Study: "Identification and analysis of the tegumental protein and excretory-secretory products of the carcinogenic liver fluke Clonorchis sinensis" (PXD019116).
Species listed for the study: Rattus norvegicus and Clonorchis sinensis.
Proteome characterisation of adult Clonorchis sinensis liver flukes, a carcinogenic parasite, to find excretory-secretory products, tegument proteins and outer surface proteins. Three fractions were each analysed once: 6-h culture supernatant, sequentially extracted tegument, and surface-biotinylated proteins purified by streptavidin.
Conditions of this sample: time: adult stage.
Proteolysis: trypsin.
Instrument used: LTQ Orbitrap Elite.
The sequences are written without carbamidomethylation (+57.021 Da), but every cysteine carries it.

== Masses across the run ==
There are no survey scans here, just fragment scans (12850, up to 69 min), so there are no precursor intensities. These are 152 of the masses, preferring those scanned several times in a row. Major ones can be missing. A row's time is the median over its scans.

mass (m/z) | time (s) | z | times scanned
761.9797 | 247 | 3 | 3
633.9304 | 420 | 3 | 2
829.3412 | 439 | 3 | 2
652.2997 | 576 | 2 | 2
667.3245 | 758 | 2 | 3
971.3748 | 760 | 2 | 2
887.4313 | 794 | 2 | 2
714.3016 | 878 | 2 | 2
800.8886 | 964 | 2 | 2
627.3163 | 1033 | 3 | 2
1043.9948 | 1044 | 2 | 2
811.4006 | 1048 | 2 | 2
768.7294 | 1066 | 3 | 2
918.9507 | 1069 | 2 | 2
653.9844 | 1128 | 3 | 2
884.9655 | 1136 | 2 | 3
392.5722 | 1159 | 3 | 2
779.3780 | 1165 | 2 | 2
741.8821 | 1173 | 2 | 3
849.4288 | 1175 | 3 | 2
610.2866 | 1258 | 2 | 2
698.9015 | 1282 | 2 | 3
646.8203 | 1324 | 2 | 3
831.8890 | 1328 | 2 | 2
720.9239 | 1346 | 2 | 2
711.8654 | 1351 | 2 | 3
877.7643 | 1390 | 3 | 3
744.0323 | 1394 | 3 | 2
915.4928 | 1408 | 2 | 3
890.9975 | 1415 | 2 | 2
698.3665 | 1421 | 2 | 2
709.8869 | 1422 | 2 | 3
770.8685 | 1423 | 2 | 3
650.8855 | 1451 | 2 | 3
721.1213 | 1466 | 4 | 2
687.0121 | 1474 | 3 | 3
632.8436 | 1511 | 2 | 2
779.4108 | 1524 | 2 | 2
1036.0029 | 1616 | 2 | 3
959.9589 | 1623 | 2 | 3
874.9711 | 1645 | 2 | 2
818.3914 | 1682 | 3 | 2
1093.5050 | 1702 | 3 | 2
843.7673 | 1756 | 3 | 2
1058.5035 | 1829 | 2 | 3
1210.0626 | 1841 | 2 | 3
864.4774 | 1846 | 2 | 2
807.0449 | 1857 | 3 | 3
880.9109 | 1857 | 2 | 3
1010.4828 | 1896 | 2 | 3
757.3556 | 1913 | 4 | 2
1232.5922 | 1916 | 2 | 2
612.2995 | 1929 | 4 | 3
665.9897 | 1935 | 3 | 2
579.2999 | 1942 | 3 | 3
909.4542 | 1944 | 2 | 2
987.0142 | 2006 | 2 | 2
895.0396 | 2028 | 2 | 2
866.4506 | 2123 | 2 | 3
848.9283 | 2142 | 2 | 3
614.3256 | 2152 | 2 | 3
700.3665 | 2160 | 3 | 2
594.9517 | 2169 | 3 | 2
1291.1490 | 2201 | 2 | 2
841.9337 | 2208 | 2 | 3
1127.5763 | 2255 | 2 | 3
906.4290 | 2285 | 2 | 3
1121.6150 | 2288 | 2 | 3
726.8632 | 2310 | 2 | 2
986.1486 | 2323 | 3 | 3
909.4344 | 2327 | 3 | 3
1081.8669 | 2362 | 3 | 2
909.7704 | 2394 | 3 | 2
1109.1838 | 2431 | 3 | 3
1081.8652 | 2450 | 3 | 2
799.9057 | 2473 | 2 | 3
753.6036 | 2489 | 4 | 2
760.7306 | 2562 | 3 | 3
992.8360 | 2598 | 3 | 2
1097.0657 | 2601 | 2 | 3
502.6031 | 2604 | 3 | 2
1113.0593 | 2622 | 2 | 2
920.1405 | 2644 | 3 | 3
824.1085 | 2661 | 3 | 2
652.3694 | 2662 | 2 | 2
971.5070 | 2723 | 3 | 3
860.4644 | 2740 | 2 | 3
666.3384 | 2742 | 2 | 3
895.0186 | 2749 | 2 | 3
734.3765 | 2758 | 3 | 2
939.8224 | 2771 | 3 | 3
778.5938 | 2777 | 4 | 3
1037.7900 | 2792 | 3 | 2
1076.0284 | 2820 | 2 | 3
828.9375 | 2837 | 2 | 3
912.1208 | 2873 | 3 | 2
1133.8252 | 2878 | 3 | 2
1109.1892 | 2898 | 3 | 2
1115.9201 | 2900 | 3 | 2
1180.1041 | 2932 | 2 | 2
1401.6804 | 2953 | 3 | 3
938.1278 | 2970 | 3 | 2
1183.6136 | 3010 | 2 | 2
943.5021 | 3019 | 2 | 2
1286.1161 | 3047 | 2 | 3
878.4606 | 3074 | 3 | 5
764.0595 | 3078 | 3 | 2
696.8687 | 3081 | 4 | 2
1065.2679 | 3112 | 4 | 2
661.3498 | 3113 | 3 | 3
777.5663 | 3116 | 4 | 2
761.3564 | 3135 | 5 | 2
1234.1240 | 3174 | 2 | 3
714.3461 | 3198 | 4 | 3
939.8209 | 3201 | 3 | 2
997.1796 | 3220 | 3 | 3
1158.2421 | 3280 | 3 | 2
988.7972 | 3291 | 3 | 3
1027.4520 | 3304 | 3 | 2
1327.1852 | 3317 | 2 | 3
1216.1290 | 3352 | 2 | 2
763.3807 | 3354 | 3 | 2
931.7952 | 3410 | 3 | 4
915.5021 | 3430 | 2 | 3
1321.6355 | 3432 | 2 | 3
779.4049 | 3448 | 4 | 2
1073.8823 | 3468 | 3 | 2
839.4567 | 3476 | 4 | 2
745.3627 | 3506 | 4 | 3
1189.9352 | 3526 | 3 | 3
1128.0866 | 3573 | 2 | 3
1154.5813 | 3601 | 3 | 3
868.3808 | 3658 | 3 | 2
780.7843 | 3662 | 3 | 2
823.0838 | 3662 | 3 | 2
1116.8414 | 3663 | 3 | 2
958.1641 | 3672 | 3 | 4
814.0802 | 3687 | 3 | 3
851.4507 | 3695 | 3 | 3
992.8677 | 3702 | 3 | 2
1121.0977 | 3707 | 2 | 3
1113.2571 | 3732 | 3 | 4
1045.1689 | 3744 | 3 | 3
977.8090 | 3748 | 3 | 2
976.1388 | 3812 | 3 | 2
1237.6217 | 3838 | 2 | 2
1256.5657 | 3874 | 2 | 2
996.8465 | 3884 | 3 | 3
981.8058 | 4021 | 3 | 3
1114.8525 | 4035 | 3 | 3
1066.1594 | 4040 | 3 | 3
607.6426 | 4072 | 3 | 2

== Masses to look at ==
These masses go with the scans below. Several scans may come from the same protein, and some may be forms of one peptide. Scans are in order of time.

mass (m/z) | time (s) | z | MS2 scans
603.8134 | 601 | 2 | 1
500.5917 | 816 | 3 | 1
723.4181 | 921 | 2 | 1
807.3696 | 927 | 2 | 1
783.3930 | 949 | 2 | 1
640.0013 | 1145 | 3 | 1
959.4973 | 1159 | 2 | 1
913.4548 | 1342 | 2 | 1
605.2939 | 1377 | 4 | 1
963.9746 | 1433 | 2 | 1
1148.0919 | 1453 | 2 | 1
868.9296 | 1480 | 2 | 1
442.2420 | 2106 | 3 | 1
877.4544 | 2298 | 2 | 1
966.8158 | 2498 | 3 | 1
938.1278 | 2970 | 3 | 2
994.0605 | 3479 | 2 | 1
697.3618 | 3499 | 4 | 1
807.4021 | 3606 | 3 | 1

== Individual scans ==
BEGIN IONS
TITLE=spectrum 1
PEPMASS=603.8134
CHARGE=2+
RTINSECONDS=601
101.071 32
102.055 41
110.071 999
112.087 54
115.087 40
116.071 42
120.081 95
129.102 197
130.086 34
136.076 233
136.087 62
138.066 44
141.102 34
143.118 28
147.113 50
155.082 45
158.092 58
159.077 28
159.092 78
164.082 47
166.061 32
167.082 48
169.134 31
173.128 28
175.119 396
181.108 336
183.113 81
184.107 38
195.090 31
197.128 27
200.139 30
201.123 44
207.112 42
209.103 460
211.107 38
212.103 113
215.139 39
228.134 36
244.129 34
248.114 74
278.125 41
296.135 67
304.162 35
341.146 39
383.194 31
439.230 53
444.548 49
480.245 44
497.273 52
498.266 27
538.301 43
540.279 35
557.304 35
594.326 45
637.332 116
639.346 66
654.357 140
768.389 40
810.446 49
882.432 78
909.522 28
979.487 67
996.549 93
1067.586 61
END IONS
Possible identities:
1. INPNETVTYR, probability 99%
Fragment ions: imm. E (102.055) | imm. R-17 (112.087) | imm. Y (136.076) | y1-17 (158.092) | y1 (175.119) | a2 (200.139) | b2-17 (211.107) | b2 (228.134) | int PNE (341.146) | b4 (439.230) | y4 (538.301) | y5 (639.346) | b7 (768.389) | y7 (882.432) | y8 (979.487)
Further peaks fit a co-eluting peptide: HASVGVPPGLDR (2+), giving b2 (209.103) | b3 (296.135) | y5 (557.304) | y6 (654.357) | y8 (810.446) | y10 (996.549) | y11 (1067.586)

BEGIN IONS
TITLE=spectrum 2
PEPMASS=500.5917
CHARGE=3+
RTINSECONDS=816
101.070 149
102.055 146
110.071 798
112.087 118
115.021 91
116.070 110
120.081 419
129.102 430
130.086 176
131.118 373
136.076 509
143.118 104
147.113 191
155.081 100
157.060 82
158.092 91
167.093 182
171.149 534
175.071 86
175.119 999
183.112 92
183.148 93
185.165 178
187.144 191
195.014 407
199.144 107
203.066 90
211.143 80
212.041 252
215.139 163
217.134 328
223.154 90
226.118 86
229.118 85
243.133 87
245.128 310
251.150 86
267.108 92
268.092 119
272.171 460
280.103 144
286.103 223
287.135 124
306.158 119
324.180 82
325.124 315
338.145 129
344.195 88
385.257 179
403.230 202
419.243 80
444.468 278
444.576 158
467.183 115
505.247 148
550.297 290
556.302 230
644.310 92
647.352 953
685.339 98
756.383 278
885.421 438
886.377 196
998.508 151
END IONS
Possible identities:
1. VVDSTIEAEHIMR, probability 99%
Fragment ions: imm. E (102.055) | imm. H (110.071) | imm. R-17 (112.087) | y1-17 (158.092) | a2 (171.149) | y1 (175.119) | b2 (199.144) | y2 (306.158) | int AEH (338.145) | y3 (419.243) | y4 (556.302) | y5 (685.339) | y6 (756.383) | y7 (885.421) | y8 (998.508)

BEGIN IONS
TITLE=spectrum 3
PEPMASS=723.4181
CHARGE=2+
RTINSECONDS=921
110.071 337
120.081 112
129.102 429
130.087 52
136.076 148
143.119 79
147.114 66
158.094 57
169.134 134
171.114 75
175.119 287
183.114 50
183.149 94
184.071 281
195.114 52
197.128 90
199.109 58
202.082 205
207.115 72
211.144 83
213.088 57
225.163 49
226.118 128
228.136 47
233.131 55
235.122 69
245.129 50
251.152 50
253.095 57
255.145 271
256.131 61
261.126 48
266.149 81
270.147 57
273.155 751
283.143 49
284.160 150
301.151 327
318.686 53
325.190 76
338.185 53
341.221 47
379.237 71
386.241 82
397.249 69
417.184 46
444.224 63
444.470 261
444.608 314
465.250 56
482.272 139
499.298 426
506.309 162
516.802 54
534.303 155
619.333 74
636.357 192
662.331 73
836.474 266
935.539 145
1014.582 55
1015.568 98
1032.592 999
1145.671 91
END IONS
Possible identities:
1. GSGVIPVSLHPGAVR, probability 99%
Fragment ions: imm. H (110.071) | int AV-28 (143.119) | y1-17 (158.094) | int PV-28 (169.134) | int AV (171.114) | y1 (175.119) | int IP-28 (183.149) | b3-18 (184.071) | int PV (197.128) | b3 (202.082) | int IP (211.144) | int PGA (226.118) | int GAV (228.136) | int LH (251.152) | int PVS-18 (266.149) | a4 (273.155) | b4-18 (283.143) | int PVS (284.160) | b4 (301.151) | int PGAV (325.190) | int SLH (338.185) | y5-17 (482.272) | y5 (499.298) | y10^2 (516.802) | int PVSLH (534.303) | y6-17 (619.333) | y6 (636.357) | y8 (836.474) | y9 (935.539) | y10-18 (1014.582) | y10-17 (1015.568) | y10 (1032.592) | y11 (1145.671)

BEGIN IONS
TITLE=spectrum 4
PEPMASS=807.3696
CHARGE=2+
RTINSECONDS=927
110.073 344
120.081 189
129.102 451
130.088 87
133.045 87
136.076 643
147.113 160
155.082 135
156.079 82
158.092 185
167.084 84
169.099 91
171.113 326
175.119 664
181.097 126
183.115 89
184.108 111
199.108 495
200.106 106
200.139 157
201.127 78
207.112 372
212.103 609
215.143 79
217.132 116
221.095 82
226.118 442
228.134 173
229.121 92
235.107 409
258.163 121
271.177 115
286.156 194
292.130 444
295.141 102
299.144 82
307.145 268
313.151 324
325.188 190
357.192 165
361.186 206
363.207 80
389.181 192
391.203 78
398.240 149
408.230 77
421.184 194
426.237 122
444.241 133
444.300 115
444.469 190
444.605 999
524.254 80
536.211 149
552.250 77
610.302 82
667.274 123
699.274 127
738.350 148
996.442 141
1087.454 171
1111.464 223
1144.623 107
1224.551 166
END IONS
Possible identities:
1. TPNLTPGAYYDNCK, probability 99%
Fragment ions: y1-18 (129.102) | y1-17 (130.088) | imm. C(cam) (133.045) | imm. Y (136.076) | y1 (147.113) | a2 (171.113) | b2-18 (181.097) | b2 (199.108) | int PGA (226.118) | int GAY (292.130) | b3-18 (295.141) | y2 (307.145) | b3 (313.151) | int PNL (325.188) | int PGAY (389.181) | a4 (398.240) | b4-18 (408.230) | y3 (421.184) | b4 (426.237) | y4 (536.211) | int PGAYYD (667.274) | y5 (699.274) | y9 (1087.454)

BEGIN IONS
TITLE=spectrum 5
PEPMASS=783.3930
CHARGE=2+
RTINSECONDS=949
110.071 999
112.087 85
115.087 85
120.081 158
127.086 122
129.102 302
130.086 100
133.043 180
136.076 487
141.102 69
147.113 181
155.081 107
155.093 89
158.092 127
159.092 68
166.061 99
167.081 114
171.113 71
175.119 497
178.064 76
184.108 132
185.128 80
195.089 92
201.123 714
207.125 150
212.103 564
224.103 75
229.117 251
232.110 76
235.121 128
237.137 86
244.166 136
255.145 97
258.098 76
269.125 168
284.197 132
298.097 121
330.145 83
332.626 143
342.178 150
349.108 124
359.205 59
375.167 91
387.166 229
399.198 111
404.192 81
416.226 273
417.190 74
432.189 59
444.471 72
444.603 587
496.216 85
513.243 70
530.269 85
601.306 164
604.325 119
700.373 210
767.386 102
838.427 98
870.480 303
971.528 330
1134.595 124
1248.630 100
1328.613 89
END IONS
Possible identities:
1. YGPNYTGIVANGPSR, probability 99%
Fragment ions: imm. R-17 (112.087) | imm. Y (136.076) | y1-17 (158.092) | y1 (175.119) | int GPN (269.125) | int IVA (284.197) | y3-17 (342.178) | y3 (359.205) | int PNY (375.167) | y4-17 (399.198) | a4 (404.192) | y4 (416.226) | b4 (432.189) | y5-17 (513.243) | y5 (530.269) | y6 (601.306) | y7 (700.373) | y9 (870.480) | y10 (971.528) | y11 (1134.595) | y12 (1248.630)

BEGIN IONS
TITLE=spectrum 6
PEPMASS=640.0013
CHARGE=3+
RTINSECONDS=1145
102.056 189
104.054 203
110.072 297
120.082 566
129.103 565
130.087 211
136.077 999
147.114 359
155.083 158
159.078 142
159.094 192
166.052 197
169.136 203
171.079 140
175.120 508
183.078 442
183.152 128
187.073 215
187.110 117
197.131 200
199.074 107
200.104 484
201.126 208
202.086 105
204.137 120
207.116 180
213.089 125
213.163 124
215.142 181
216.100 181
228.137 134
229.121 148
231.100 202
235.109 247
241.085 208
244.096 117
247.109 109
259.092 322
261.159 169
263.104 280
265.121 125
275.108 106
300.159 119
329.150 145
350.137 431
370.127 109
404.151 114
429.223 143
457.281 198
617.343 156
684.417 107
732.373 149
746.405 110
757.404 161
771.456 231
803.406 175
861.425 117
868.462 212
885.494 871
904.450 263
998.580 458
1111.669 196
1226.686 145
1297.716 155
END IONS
Possible identities:
1. AQEEYADLINSARPVGGK, probability 99%
Fragment ions: imm. E (102.056) | y1-18 (129.103) | y1-17 (130.087) | imm. Y (136.077) | y1 (147.114) | b2-17 (183.078) | y2-17 (187.110) | b2 (200.104) | y2 (204.137) | y3 (261.159) | int ADL (300.159) | b3 (329.150) | int YAD (350.137) | int NSAR (429.223) | y5 (457.281) | y7 (684.417) | y8 (771.456) | y9-17 (868.462) | y9 (885.494) | y10 (998.580) | y11 (1111.669) | y12 (1226.686) | y13 (1297.716)

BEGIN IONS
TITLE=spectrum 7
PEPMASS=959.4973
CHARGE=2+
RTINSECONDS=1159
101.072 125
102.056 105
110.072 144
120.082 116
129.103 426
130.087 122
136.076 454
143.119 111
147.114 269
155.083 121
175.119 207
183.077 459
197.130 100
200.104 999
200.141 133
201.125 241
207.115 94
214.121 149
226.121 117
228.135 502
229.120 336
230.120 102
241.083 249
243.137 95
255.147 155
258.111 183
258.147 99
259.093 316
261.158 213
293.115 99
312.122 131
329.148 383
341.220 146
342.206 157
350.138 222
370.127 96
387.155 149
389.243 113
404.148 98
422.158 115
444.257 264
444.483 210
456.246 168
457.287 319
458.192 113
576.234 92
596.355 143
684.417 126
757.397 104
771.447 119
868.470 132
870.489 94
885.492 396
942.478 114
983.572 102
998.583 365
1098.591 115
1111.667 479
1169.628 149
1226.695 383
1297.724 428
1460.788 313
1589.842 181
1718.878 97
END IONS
The same neutral mass as scan 6, at another charge and at about the same time. Recurring here: that scan's y5, y7, y8, y9, y10, y11, y12 and y13.
Possible identities:
1. AQEEYADLINSARPVGGK, probability 99%
Fragment ions: imm. Q (101.072) | imm. E (102.056) | y1-18 (129.103) | y1-17 (130.087) | imm. Y (136.076) | y1 (147.114) | b2-17 (183.077) | int PV (197.130) | b2 (200.104) | int IN-28 (200.141) | int DL-28 (201.125) | int VGG (214.121) | int IN (228.135) | int DL (229.120) | int EE-18 (241.083) | int QE (258.111) | int EE (259.093) | y3 (261.158) | int EY (293.115) | b3-17 (312.122) | b3 (329.148) | int LIN (341.220) | int DLI (342.206) | int YAD (350.138) | int QEE (387.155) | int EEY-18 (404.148) | int EEY (422.158) | int DLIN (456.246) | y5 (457.287) | b4 (458.192) | y6-17 (596.355) | y7 (684.417) | y8 (771.447) | y9-17 (868.470) | y9 (885.492) | y10 (998.583) | y11 (1111.667) | y12 (1226.695) | y13 (1297.724) | y14 (1460.788) | y15 (1589.842) | y16 (1718.878)

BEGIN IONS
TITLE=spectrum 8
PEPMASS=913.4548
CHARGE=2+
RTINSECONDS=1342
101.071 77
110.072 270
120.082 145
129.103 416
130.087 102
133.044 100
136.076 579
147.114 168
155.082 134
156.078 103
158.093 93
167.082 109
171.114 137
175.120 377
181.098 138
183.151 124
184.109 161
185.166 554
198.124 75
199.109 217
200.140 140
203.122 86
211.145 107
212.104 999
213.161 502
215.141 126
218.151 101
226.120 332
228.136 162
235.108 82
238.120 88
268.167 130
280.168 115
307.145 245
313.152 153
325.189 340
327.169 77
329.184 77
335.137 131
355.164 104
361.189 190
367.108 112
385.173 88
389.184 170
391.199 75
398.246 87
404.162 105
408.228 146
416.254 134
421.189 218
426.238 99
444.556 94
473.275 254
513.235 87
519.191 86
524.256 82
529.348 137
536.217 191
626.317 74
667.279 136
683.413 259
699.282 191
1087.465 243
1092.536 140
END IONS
Against scan 4, the neutral mass is about 212.17 Da heavier. The peaks in common include scan 4's y1, y2, y3, y4, y5 and y9.
Possible identities:
1. VLTPNLTPGAYYDNCK, probability 90%
Fragment ions: y1-18 (129.103) | y1-17 (130.087) | imm. C(cam) (133.044) | imm. Y (136.076) | y1 (147.114) | a2 (185.166) | b2 (213.161) | int PGA (226.120) | y2 (307.145) | int TPN (313.152) | int PNL (325.189) | int TPGA (327.169) | int NLT (329.184) | int PGAY (389.184) | y3-17 (404.162) | y3 (421.189) | int LTPN (426.238) | y4-17 (519.191) | y4 (536.217) | int PGAYYD (667.279) | y5 (699.282) | y9 (1087.465)

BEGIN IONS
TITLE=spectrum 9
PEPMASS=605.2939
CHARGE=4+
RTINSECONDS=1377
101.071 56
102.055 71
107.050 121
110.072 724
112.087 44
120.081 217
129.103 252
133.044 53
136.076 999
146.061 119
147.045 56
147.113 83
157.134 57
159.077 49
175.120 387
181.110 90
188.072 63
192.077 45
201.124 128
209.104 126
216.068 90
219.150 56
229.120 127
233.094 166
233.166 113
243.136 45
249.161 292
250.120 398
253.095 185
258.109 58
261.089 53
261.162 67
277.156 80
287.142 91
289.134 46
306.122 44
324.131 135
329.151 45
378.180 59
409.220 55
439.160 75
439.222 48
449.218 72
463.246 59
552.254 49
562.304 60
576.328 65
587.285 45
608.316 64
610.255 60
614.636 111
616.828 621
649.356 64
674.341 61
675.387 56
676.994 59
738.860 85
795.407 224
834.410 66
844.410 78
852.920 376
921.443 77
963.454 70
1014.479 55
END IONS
Possible identities:
1. NYLDAHDLEDLREEELCKR, probability 99%
Fragment ions: imm. E (102.055) | imm. H (110.072) | imm. R-17 (112.087) | imm. C(cam) (133.044) | imm. Y (136.076) | y1 (175.120) | int AH-28 (181.110) | int LD-28 (201.124) | int AH (209.104) | int LD (229.120) | int LE (243.136) | int YL-28 (249.161) | a2 (250.120) | int HD (253.095) | b2-17 (261.089) | int YL (277.156) | int CK (289.134) | int DAH (324.131) | int DAHD (439.160) | y3 (463.246) | y4 (576.328) | y9-17^2 (608.316) | y14^3 (614.636) | y9^2 (616.828) | y10^2 (674.341) | y11^2 (738.860) | y12^2 (795.407) | y6 (834.410) | y13-17^2 (844.410) | y13^2 (852.920) | y14^2 (921.443) | y7 (963.454) | y16^2 (1014.479)

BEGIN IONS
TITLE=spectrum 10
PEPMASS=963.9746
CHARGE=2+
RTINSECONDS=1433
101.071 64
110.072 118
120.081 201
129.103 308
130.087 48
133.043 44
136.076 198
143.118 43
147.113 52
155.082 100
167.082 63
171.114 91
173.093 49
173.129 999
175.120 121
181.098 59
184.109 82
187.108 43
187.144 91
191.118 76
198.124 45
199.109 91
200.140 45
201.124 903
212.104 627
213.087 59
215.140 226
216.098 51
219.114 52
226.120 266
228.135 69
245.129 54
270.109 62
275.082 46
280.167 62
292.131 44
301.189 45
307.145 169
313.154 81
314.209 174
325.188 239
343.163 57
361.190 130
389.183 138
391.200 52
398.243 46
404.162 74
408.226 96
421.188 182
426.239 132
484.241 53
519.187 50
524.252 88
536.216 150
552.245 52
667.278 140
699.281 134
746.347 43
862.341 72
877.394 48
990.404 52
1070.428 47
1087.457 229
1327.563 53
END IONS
Compared with scan 8, the neutral mass is about 101.04 Da heavier. Shared peaks include that scan's y1, y2, y3, y4, y5 and y9. Moved by the same mass: that scan's b2 to 314.209 (b3 here).
Possible identities:
1. TVLTPNLTPGAYYDNCK, probability 99%
Fragment ions: y1-18 (129.103) | y1-17 (130.087) | imm. C(cam) (133.043) | imm. Y (136.076) | y1 (147.113) | int PG (155.082) | int TP-28 (171.114) | a2 (173.129) | int TP-18 (181.098) | int PN-28 (184.109) | int LT-28 (187.144) | int TP (199.109) | int NL-28 (200.140) | b2 (201.124) | int PN (212.104) | int LT (215.140) | int PGA (226.120) | int NL (228.135) | int NC (275.082) | int GAY (292.131) | y2 (307.145) | int TPN (313.154) | b3 (314.209) | int PNL (325.188) | int PGAY (389.183) | y3-17 (404.162) | y3 (421.188) | int LTPN (426.239) | y4-17 (519.187) | y4 (536.216) | int PGAYY (552.245) | int PGAYYD (667.278) | y5 (699.281) | y6 (862.341) | y8 (990.404) | y9-17 (1070.428) | y9 (1087.457)

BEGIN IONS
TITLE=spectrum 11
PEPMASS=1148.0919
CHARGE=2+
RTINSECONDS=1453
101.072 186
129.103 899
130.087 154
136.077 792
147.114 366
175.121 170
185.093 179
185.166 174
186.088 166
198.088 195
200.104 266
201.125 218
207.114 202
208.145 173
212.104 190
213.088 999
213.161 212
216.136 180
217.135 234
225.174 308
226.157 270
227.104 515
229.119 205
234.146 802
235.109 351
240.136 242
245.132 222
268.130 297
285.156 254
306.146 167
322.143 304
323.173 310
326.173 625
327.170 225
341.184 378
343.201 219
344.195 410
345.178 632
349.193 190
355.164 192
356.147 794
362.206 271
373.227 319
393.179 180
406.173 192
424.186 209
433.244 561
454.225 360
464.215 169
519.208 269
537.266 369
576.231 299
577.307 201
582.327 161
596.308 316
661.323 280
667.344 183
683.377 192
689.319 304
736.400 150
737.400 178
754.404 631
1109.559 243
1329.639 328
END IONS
Possible identities:
1. KPDLQTAPEEYGLVSAYAQSK, probability 98%
Fragment ions: imm. Q (101.072) | y1-18 (129.103) | y1-17 (130.087) | imm. Y (136.077) | y1 (147.114) | b2-18 (208.145) | y2-18 (216.136) | b2 (226.157) | y2 (234.146) | int AYA (306.146) | int SAY (322.143) | b3-18 (323.173) | int PDL (326.173) | b3 (341.184) | int LQT (343.201) | y3-18 (344.195) | y3-17 (345.178) | int PEE (356.147) | y3 (362.206) | int SAYA (393.179) | y4 (433.244) | int PEEY (519.208) | int PEEYG (576.231) | b5 (582.327) | y5 (596.308) | y6 (667.344) | b6 (683.377) | int PEEYGL (689.319) | b7-18 (736.400) | b10 (1109.559) | b12 (1329.639)

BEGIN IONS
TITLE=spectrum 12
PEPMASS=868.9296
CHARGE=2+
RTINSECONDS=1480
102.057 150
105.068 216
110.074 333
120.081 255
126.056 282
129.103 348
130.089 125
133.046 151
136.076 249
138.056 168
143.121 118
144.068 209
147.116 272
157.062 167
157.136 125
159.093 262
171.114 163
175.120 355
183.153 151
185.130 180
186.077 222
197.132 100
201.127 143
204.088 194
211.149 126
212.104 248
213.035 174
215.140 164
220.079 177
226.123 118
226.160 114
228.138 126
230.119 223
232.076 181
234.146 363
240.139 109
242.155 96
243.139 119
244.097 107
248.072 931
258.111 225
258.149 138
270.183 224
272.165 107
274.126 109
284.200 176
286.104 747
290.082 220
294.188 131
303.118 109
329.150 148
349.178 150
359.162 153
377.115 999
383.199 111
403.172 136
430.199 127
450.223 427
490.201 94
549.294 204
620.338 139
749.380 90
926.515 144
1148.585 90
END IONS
Possible identities:
1. SCELVGLTQEAVTDSK, probability 99%
Fragment ions: imm. E (102.057) | y1-18 (129.103) | y1-17 (130.089) | y1 (147.116) | a2 (220.079) | y2 (234.146) | b2 (248.072) | int LVG (270.183) | int GLT (272.165) | int QEA (329.150) | y3 (349.178) | b3 (377.115) | int TQEA (430.199) | y4 (450.223) | b4 (490.201) | y5 (549.294) | y6 (620.338) | y7 (749.380) | y11 (1148.585)

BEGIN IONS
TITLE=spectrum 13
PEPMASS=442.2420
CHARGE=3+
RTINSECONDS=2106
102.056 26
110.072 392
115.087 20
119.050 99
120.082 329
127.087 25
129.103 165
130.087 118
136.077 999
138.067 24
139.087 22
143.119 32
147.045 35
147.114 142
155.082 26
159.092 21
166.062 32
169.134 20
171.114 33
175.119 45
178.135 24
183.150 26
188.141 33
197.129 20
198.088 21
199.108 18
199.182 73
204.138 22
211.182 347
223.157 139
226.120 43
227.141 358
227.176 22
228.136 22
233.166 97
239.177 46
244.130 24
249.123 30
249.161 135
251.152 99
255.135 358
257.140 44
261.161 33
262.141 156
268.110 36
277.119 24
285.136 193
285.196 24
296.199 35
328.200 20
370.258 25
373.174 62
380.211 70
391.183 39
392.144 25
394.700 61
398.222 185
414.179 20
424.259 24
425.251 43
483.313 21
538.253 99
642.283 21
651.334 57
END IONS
Possible identities:
1. YILFHIFEDK, probability 95%
Fragment ions: imm. E (102.056) | imm. H (110.072) | imm. F (120.082) | y1-18 (129.103) | y1-17 (130.087) | imm. Y (136.077) | y1 (147.114) | int IL-28 (199.182) | int HI-28 (223.157) | int IL (227.176) | int LF-28 (233.166) | y2-18 (244.130) | int FE-28 (249.123) | a2 (249.161) | int HI (251.152) | int FH-28 (257.140) | int LF (261.161) | y2 (262.141) | int FE (277.119) | int FH (285.136) | y3-18 (373.174) | y3 (391.183) | int FED (392.144) | y6^2 (394.700) | int LFH (398.222) | y4 (538.253) | y5 (651.334)

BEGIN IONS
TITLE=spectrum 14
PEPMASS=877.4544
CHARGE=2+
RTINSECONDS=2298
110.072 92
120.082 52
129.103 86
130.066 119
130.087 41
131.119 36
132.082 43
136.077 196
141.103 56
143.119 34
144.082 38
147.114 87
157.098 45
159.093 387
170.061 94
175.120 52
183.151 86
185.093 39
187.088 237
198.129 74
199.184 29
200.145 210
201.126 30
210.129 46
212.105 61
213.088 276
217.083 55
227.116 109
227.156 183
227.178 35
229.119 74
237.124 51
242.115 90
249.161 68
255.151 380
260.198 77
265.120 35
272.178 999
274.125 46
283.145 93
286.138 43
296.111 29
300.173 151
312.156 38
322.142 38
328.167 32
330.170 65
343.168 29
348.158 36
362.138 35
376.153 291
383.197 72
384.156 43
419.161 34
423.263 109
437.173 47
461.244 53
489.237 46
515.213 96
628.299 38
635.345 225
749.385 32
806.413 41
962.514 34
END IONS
Possible identities:
1. WILDTYGVGNPDYLK, probability 99%
Fragment ions: y1-18 (129.103) | y1-17 (130.087) | imm. Y (136.077) | y1 (147.114) | imm. W (159.093) | y2 (260.198) | a2 (272.178) | b2 (300.173) | int LDT-18 (312.156) | int TYG (322.142) | int LDT (330.170) | int PDY (376.153) | int GNPD (384.156) | y3 (423.263) | int DTYG (437.173) | int PDYL (489.237) | y5 (635.345) | y6 (749.385) | y7 (806.413)

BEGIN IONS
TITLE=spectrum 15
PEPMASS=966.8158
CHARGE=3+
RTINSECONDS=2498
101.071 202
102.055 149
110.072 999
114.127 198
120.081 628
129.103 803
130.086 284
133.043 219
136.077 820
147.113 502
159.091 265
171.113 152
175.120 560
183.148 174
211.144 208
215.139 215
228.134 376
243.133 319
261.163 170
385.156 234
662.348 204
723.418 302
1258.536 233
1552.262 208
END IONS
Possible identities: unassigned

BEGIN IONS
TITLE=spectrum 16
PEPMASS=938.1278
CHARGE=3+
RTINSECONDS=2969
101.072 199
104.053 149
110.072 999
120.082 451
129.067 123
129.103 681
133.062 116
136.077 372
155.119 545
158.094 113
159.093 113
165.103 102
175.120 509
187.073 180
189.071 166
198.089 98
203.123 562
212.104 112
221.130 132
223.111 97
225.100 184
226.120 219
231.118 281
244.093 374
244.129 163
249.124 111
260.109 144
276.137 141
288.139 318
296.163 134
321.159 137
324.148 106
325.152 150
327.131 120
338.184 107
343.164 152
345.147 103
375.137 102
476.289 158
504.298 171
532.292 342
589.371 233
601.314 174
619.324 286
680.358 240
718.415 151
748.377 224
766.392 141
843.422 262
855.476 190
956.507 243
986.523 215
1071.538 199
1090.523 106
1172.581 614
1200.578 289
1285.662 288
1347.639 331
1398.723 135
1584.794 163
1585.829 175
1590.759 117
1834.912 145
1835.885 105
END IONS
Possible identities:
1. VMGADQTFQSYGELLGEMHEISTLR, probability 99%
Fragment ions: imm. Q (101.072) | imm. M (104.053) | imm. H (110.072) | imm. F (120.082) | int GA (129.067) | imm. Y (136.077) | y1-17 (158.094) | y1 (175.120) | int AD (187.073) | int MG (189.071) | a2 (203.123) | int TF-28 (221.130) | b2 (231.118) | int DQ (244.093) | int TF (249.124) | int MGA (260.109) | int FQ (276.137) | b3 (288.139) | int MGAD (375.137) | y4 (476.289) | y5 (589.371) | y6 (718.415) | y7 (855.476) | y8 (986.523) | y10 (1172.581) | y11 (1285.662) | y16 (1834.912)

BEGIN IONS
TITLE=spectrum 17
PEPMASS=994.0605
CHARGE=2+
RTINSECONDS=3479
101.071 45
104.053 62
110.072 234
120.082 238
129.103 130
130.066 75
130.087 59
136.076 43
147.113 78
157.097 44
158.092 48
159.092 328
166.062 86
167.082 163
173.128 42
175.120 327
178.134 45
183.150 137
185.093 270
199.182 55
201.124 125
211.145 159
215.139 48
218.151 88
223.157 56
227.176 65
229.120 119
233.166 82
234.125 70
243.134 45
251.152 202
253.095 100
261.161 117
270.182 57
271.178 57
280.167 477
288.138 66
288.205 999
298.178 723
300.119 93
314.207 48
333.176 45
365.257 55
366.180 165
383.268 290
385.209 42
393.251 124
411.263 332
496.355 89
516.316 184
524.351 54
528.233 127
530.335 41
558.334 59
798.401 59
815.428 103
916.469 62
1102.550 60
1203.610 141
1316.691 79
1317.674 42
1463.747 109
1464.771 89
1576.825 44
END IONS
Possible identities:
1. LPSLIFITWTPSDLDIR, probability 99%
Fragment ions: imm. F (120.082) | int PS-28 (157.097) | y1-17 (158.092) | imm. W (159.092) | int PS-18 (167.082) | int SL-28 (173.128) | y1 (175.120) | a2 (183.150) | int PS (185.093) | int LI-28 (199.182) | int SL (201.124) | b2 (211.145) | int IT (215.139) | int LI (227.176) | int DL (229.120) | int IF-28 (233.166) | int IF (261.161) | a3 (270.182) | y2-17 (271.178) | b3-18 (280.167) | int TW (288.138) | y2 (288.205) | b3 (298.178) | int PSD (300.119) | int SLI (314.207) | a4 (383.268) | b4-18 (393.251) | b4 (411.263) | a5 (496.355) | y4 (516.316) | b5 (524.351) | int PSDLD (528.233) | int PSLIF (558.334) | y7-17 (798.401) | y7 (815.428) | y8 (916.469) | y9 (1102.550) | y10 (1203.610) | y11 (1316.691) | y12 (1463.747)

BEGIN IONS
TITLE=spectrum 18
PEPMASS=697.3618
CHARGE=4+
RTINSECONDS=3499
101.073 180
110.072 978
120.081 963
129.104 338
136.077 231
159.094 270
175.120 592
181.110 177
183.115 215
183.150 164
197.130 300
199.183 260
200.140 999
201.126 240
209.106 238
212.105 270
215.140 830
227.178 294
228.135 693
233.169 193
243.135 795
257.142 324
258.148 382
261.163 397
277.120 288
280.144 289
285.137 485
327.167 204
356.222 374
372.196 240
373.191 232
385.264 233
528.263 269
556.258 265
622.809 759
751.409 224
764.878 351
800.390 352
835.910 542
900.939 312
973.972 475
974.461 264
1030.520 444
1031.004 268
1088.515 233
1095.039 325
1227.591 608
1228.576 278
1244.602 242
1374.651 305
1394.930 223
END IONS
Possible identities:
1. SGINLLELFEAAHFPEWMCRPLR, probability 90%
Fragment ions: imm. H (110.072) | imm. F (120.081) | imm. W (159.094) | y1 (175.120) | b3 (258.148) | int AAH (280.144) | int LLE (356.222) | b4 (372.196) | y3 (385.264) | y9^2 (622.809) | y11^2 (764.878) | y12^2 (800.390) | y13^2 (835.910) | y15^2 (973.972) | y16^2 (1030.520) | y17^2 (1095.039) | y9-17 (1227.591) | y9 (1244.602) | y10-17 (1374.651)

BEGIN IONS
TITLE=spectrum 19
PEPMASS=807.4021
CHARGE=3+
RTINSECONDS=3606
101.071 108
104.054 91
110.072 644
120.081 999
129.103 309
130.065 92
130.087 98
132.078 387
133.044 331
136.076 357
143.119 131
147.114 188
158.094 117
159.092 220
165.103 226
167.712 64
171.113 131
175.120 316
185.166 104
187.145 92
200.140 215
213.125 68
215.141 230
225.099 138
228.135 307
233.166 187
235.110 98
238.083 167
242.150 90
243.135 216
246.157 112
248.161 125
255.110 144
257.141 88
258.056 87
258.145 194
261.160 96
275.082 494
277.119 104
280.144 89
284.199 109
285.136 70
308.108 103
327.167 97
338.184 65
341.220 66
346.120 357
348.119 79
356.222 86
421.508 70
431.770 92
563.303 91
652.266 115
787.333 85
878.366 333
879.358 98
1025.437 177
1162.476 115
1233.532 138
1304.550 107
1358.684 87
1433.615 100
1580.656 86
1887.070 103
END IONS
Against scan 18, this peptide measures about 366.23 Da lighter. The peaks in common include that scan's b3 and y1. Moved by the same mass: that scan's y9 to 878.366 (y6 here).
Possible identities:
1. SGINLLELFEAAHFPEWMCR, probability 99%
Fragment ions: imm. M (104.054) | imm. H (110.072) | imm. F (120.081) | imm. C(cam) (133.044) | y1-17 (158.094) | imm. W (159.092) | y1 (175.120) | b3 (258.145) | int INL (341.220) | y4 (652.266) | y6 (878.366) | y7 (1025.437) | y8 (1162.476) | y9 (1233.532) | y10 (1304.550) | y11 (1433.615) | y12 (1580.656)

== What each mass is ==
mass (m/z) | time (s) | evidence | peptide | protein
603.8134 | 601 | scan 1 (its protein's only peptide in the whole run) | INPNETVTYR | Mth938 domain-containing protein (A0A8T1MB19) (rests on one peptide)
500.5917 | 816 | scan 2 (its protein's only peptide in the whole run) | VVDSTIEAEHIMR | NADH dehydrogenase [ubiquinone] iron-sulfur protein 4, mitochondrial (H2KVT9) (rests on one peptide)
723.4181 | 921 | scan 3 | GSGVIPVSLHPGAVR | Retinol dehydrogenase 12 (A0A3R7FB58)
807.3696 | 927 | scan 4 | TPNLTPGAYYDNCK | Retinol dehydrogenase 12 (A0A3R7FB58)
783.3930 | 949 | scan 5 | YGPNYTGIVANGPSR | Leucine aminopeptidase 1 (C6FWG9)
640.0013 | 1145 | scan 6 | AQEEYADLINSARPVGGK | Leucine aminopeptidase 1 (C6FWG9)
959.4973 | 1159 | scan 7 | AQEEYADLINSARPVGGK | Leucine aminopeptidase 1 (C6FWG9)
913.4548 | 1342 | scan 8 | VLTPNLTPGAYYDNCK | Retinol dehydrogenase 12 (A0A3R7FB58)
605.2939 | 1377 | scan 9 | NYLDAHDLEDLREEELCKR | Cofilin (A0A8T1LZI3)
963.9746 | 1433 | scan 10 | TVLTPNLTPGAYYDNCK | Retinol dehydrogenase 12 (A0A3R7FB58)
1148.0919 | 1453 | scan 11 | KPDLQTAPEEYGLVSAYAQSK | Retinol dehydrogenase 12 (A0A3R7FB58)
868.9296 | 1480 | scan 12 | SCELVGLTQEAVTDSK | Retinol dehydrogenase 12 (A0A3R7FB58)
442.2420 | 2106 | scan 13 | YILFHIFEDK | Cofilin (A0A8T1LZI3)
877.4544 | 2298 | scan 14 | WILDTYGVGNPDYLK | Retinol dehydrogenase 12 (A0A3R7FB58)
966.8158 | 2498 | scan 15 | unknown | -
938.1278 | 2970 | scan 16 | VMGADQTFQSYGELLGEMHEISTLR | Leucine aminopeptidase 1 (C6FWG9)
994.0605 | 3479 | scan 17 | LPSLIFITWTPSDLDIR | Cofilin (A0A8T1LZI3)
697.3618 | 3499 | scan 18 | SGINLLELFEAAHFPEWMCRPLR | Uncharacterized protein (A0A3R7CLB5)
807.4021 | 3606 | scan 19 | SGINLLELFEAAHFPEWMCR | Uncharacterized protein (A0A3R7CLB5)

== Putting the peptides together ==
- Scans 3, 4, 8, 10, 11, 12 and 14: 7 peptides of Retinol dehydrogenase 12 (CSKR_104800, A0A3R7FB58). These scans cover residues 97-111, 224-244, 260-274, 310-326 and 347-362 of its 366 residues.
- Scans 5, 6, 7 and 16: 3 peptides of Leucine aminopeptidase 1 (CSKR_106918, C6FWG9). These scans cover residues 417-456 and 465-482 of its 553 residues.
- Scans 9, 13 and 17: 3 peptides of Cofilin (CSKR_114404, A0A8T1LZI3). These scans cover residues 26-35, 78-94 and 115-133 of its 136 residues.
- Scans 18 and 19: 2 peptides of Uncharacterized protein (CSKR_103077, A0A3R7CLB5). These scans cover residues 133-155 of its 251 residues.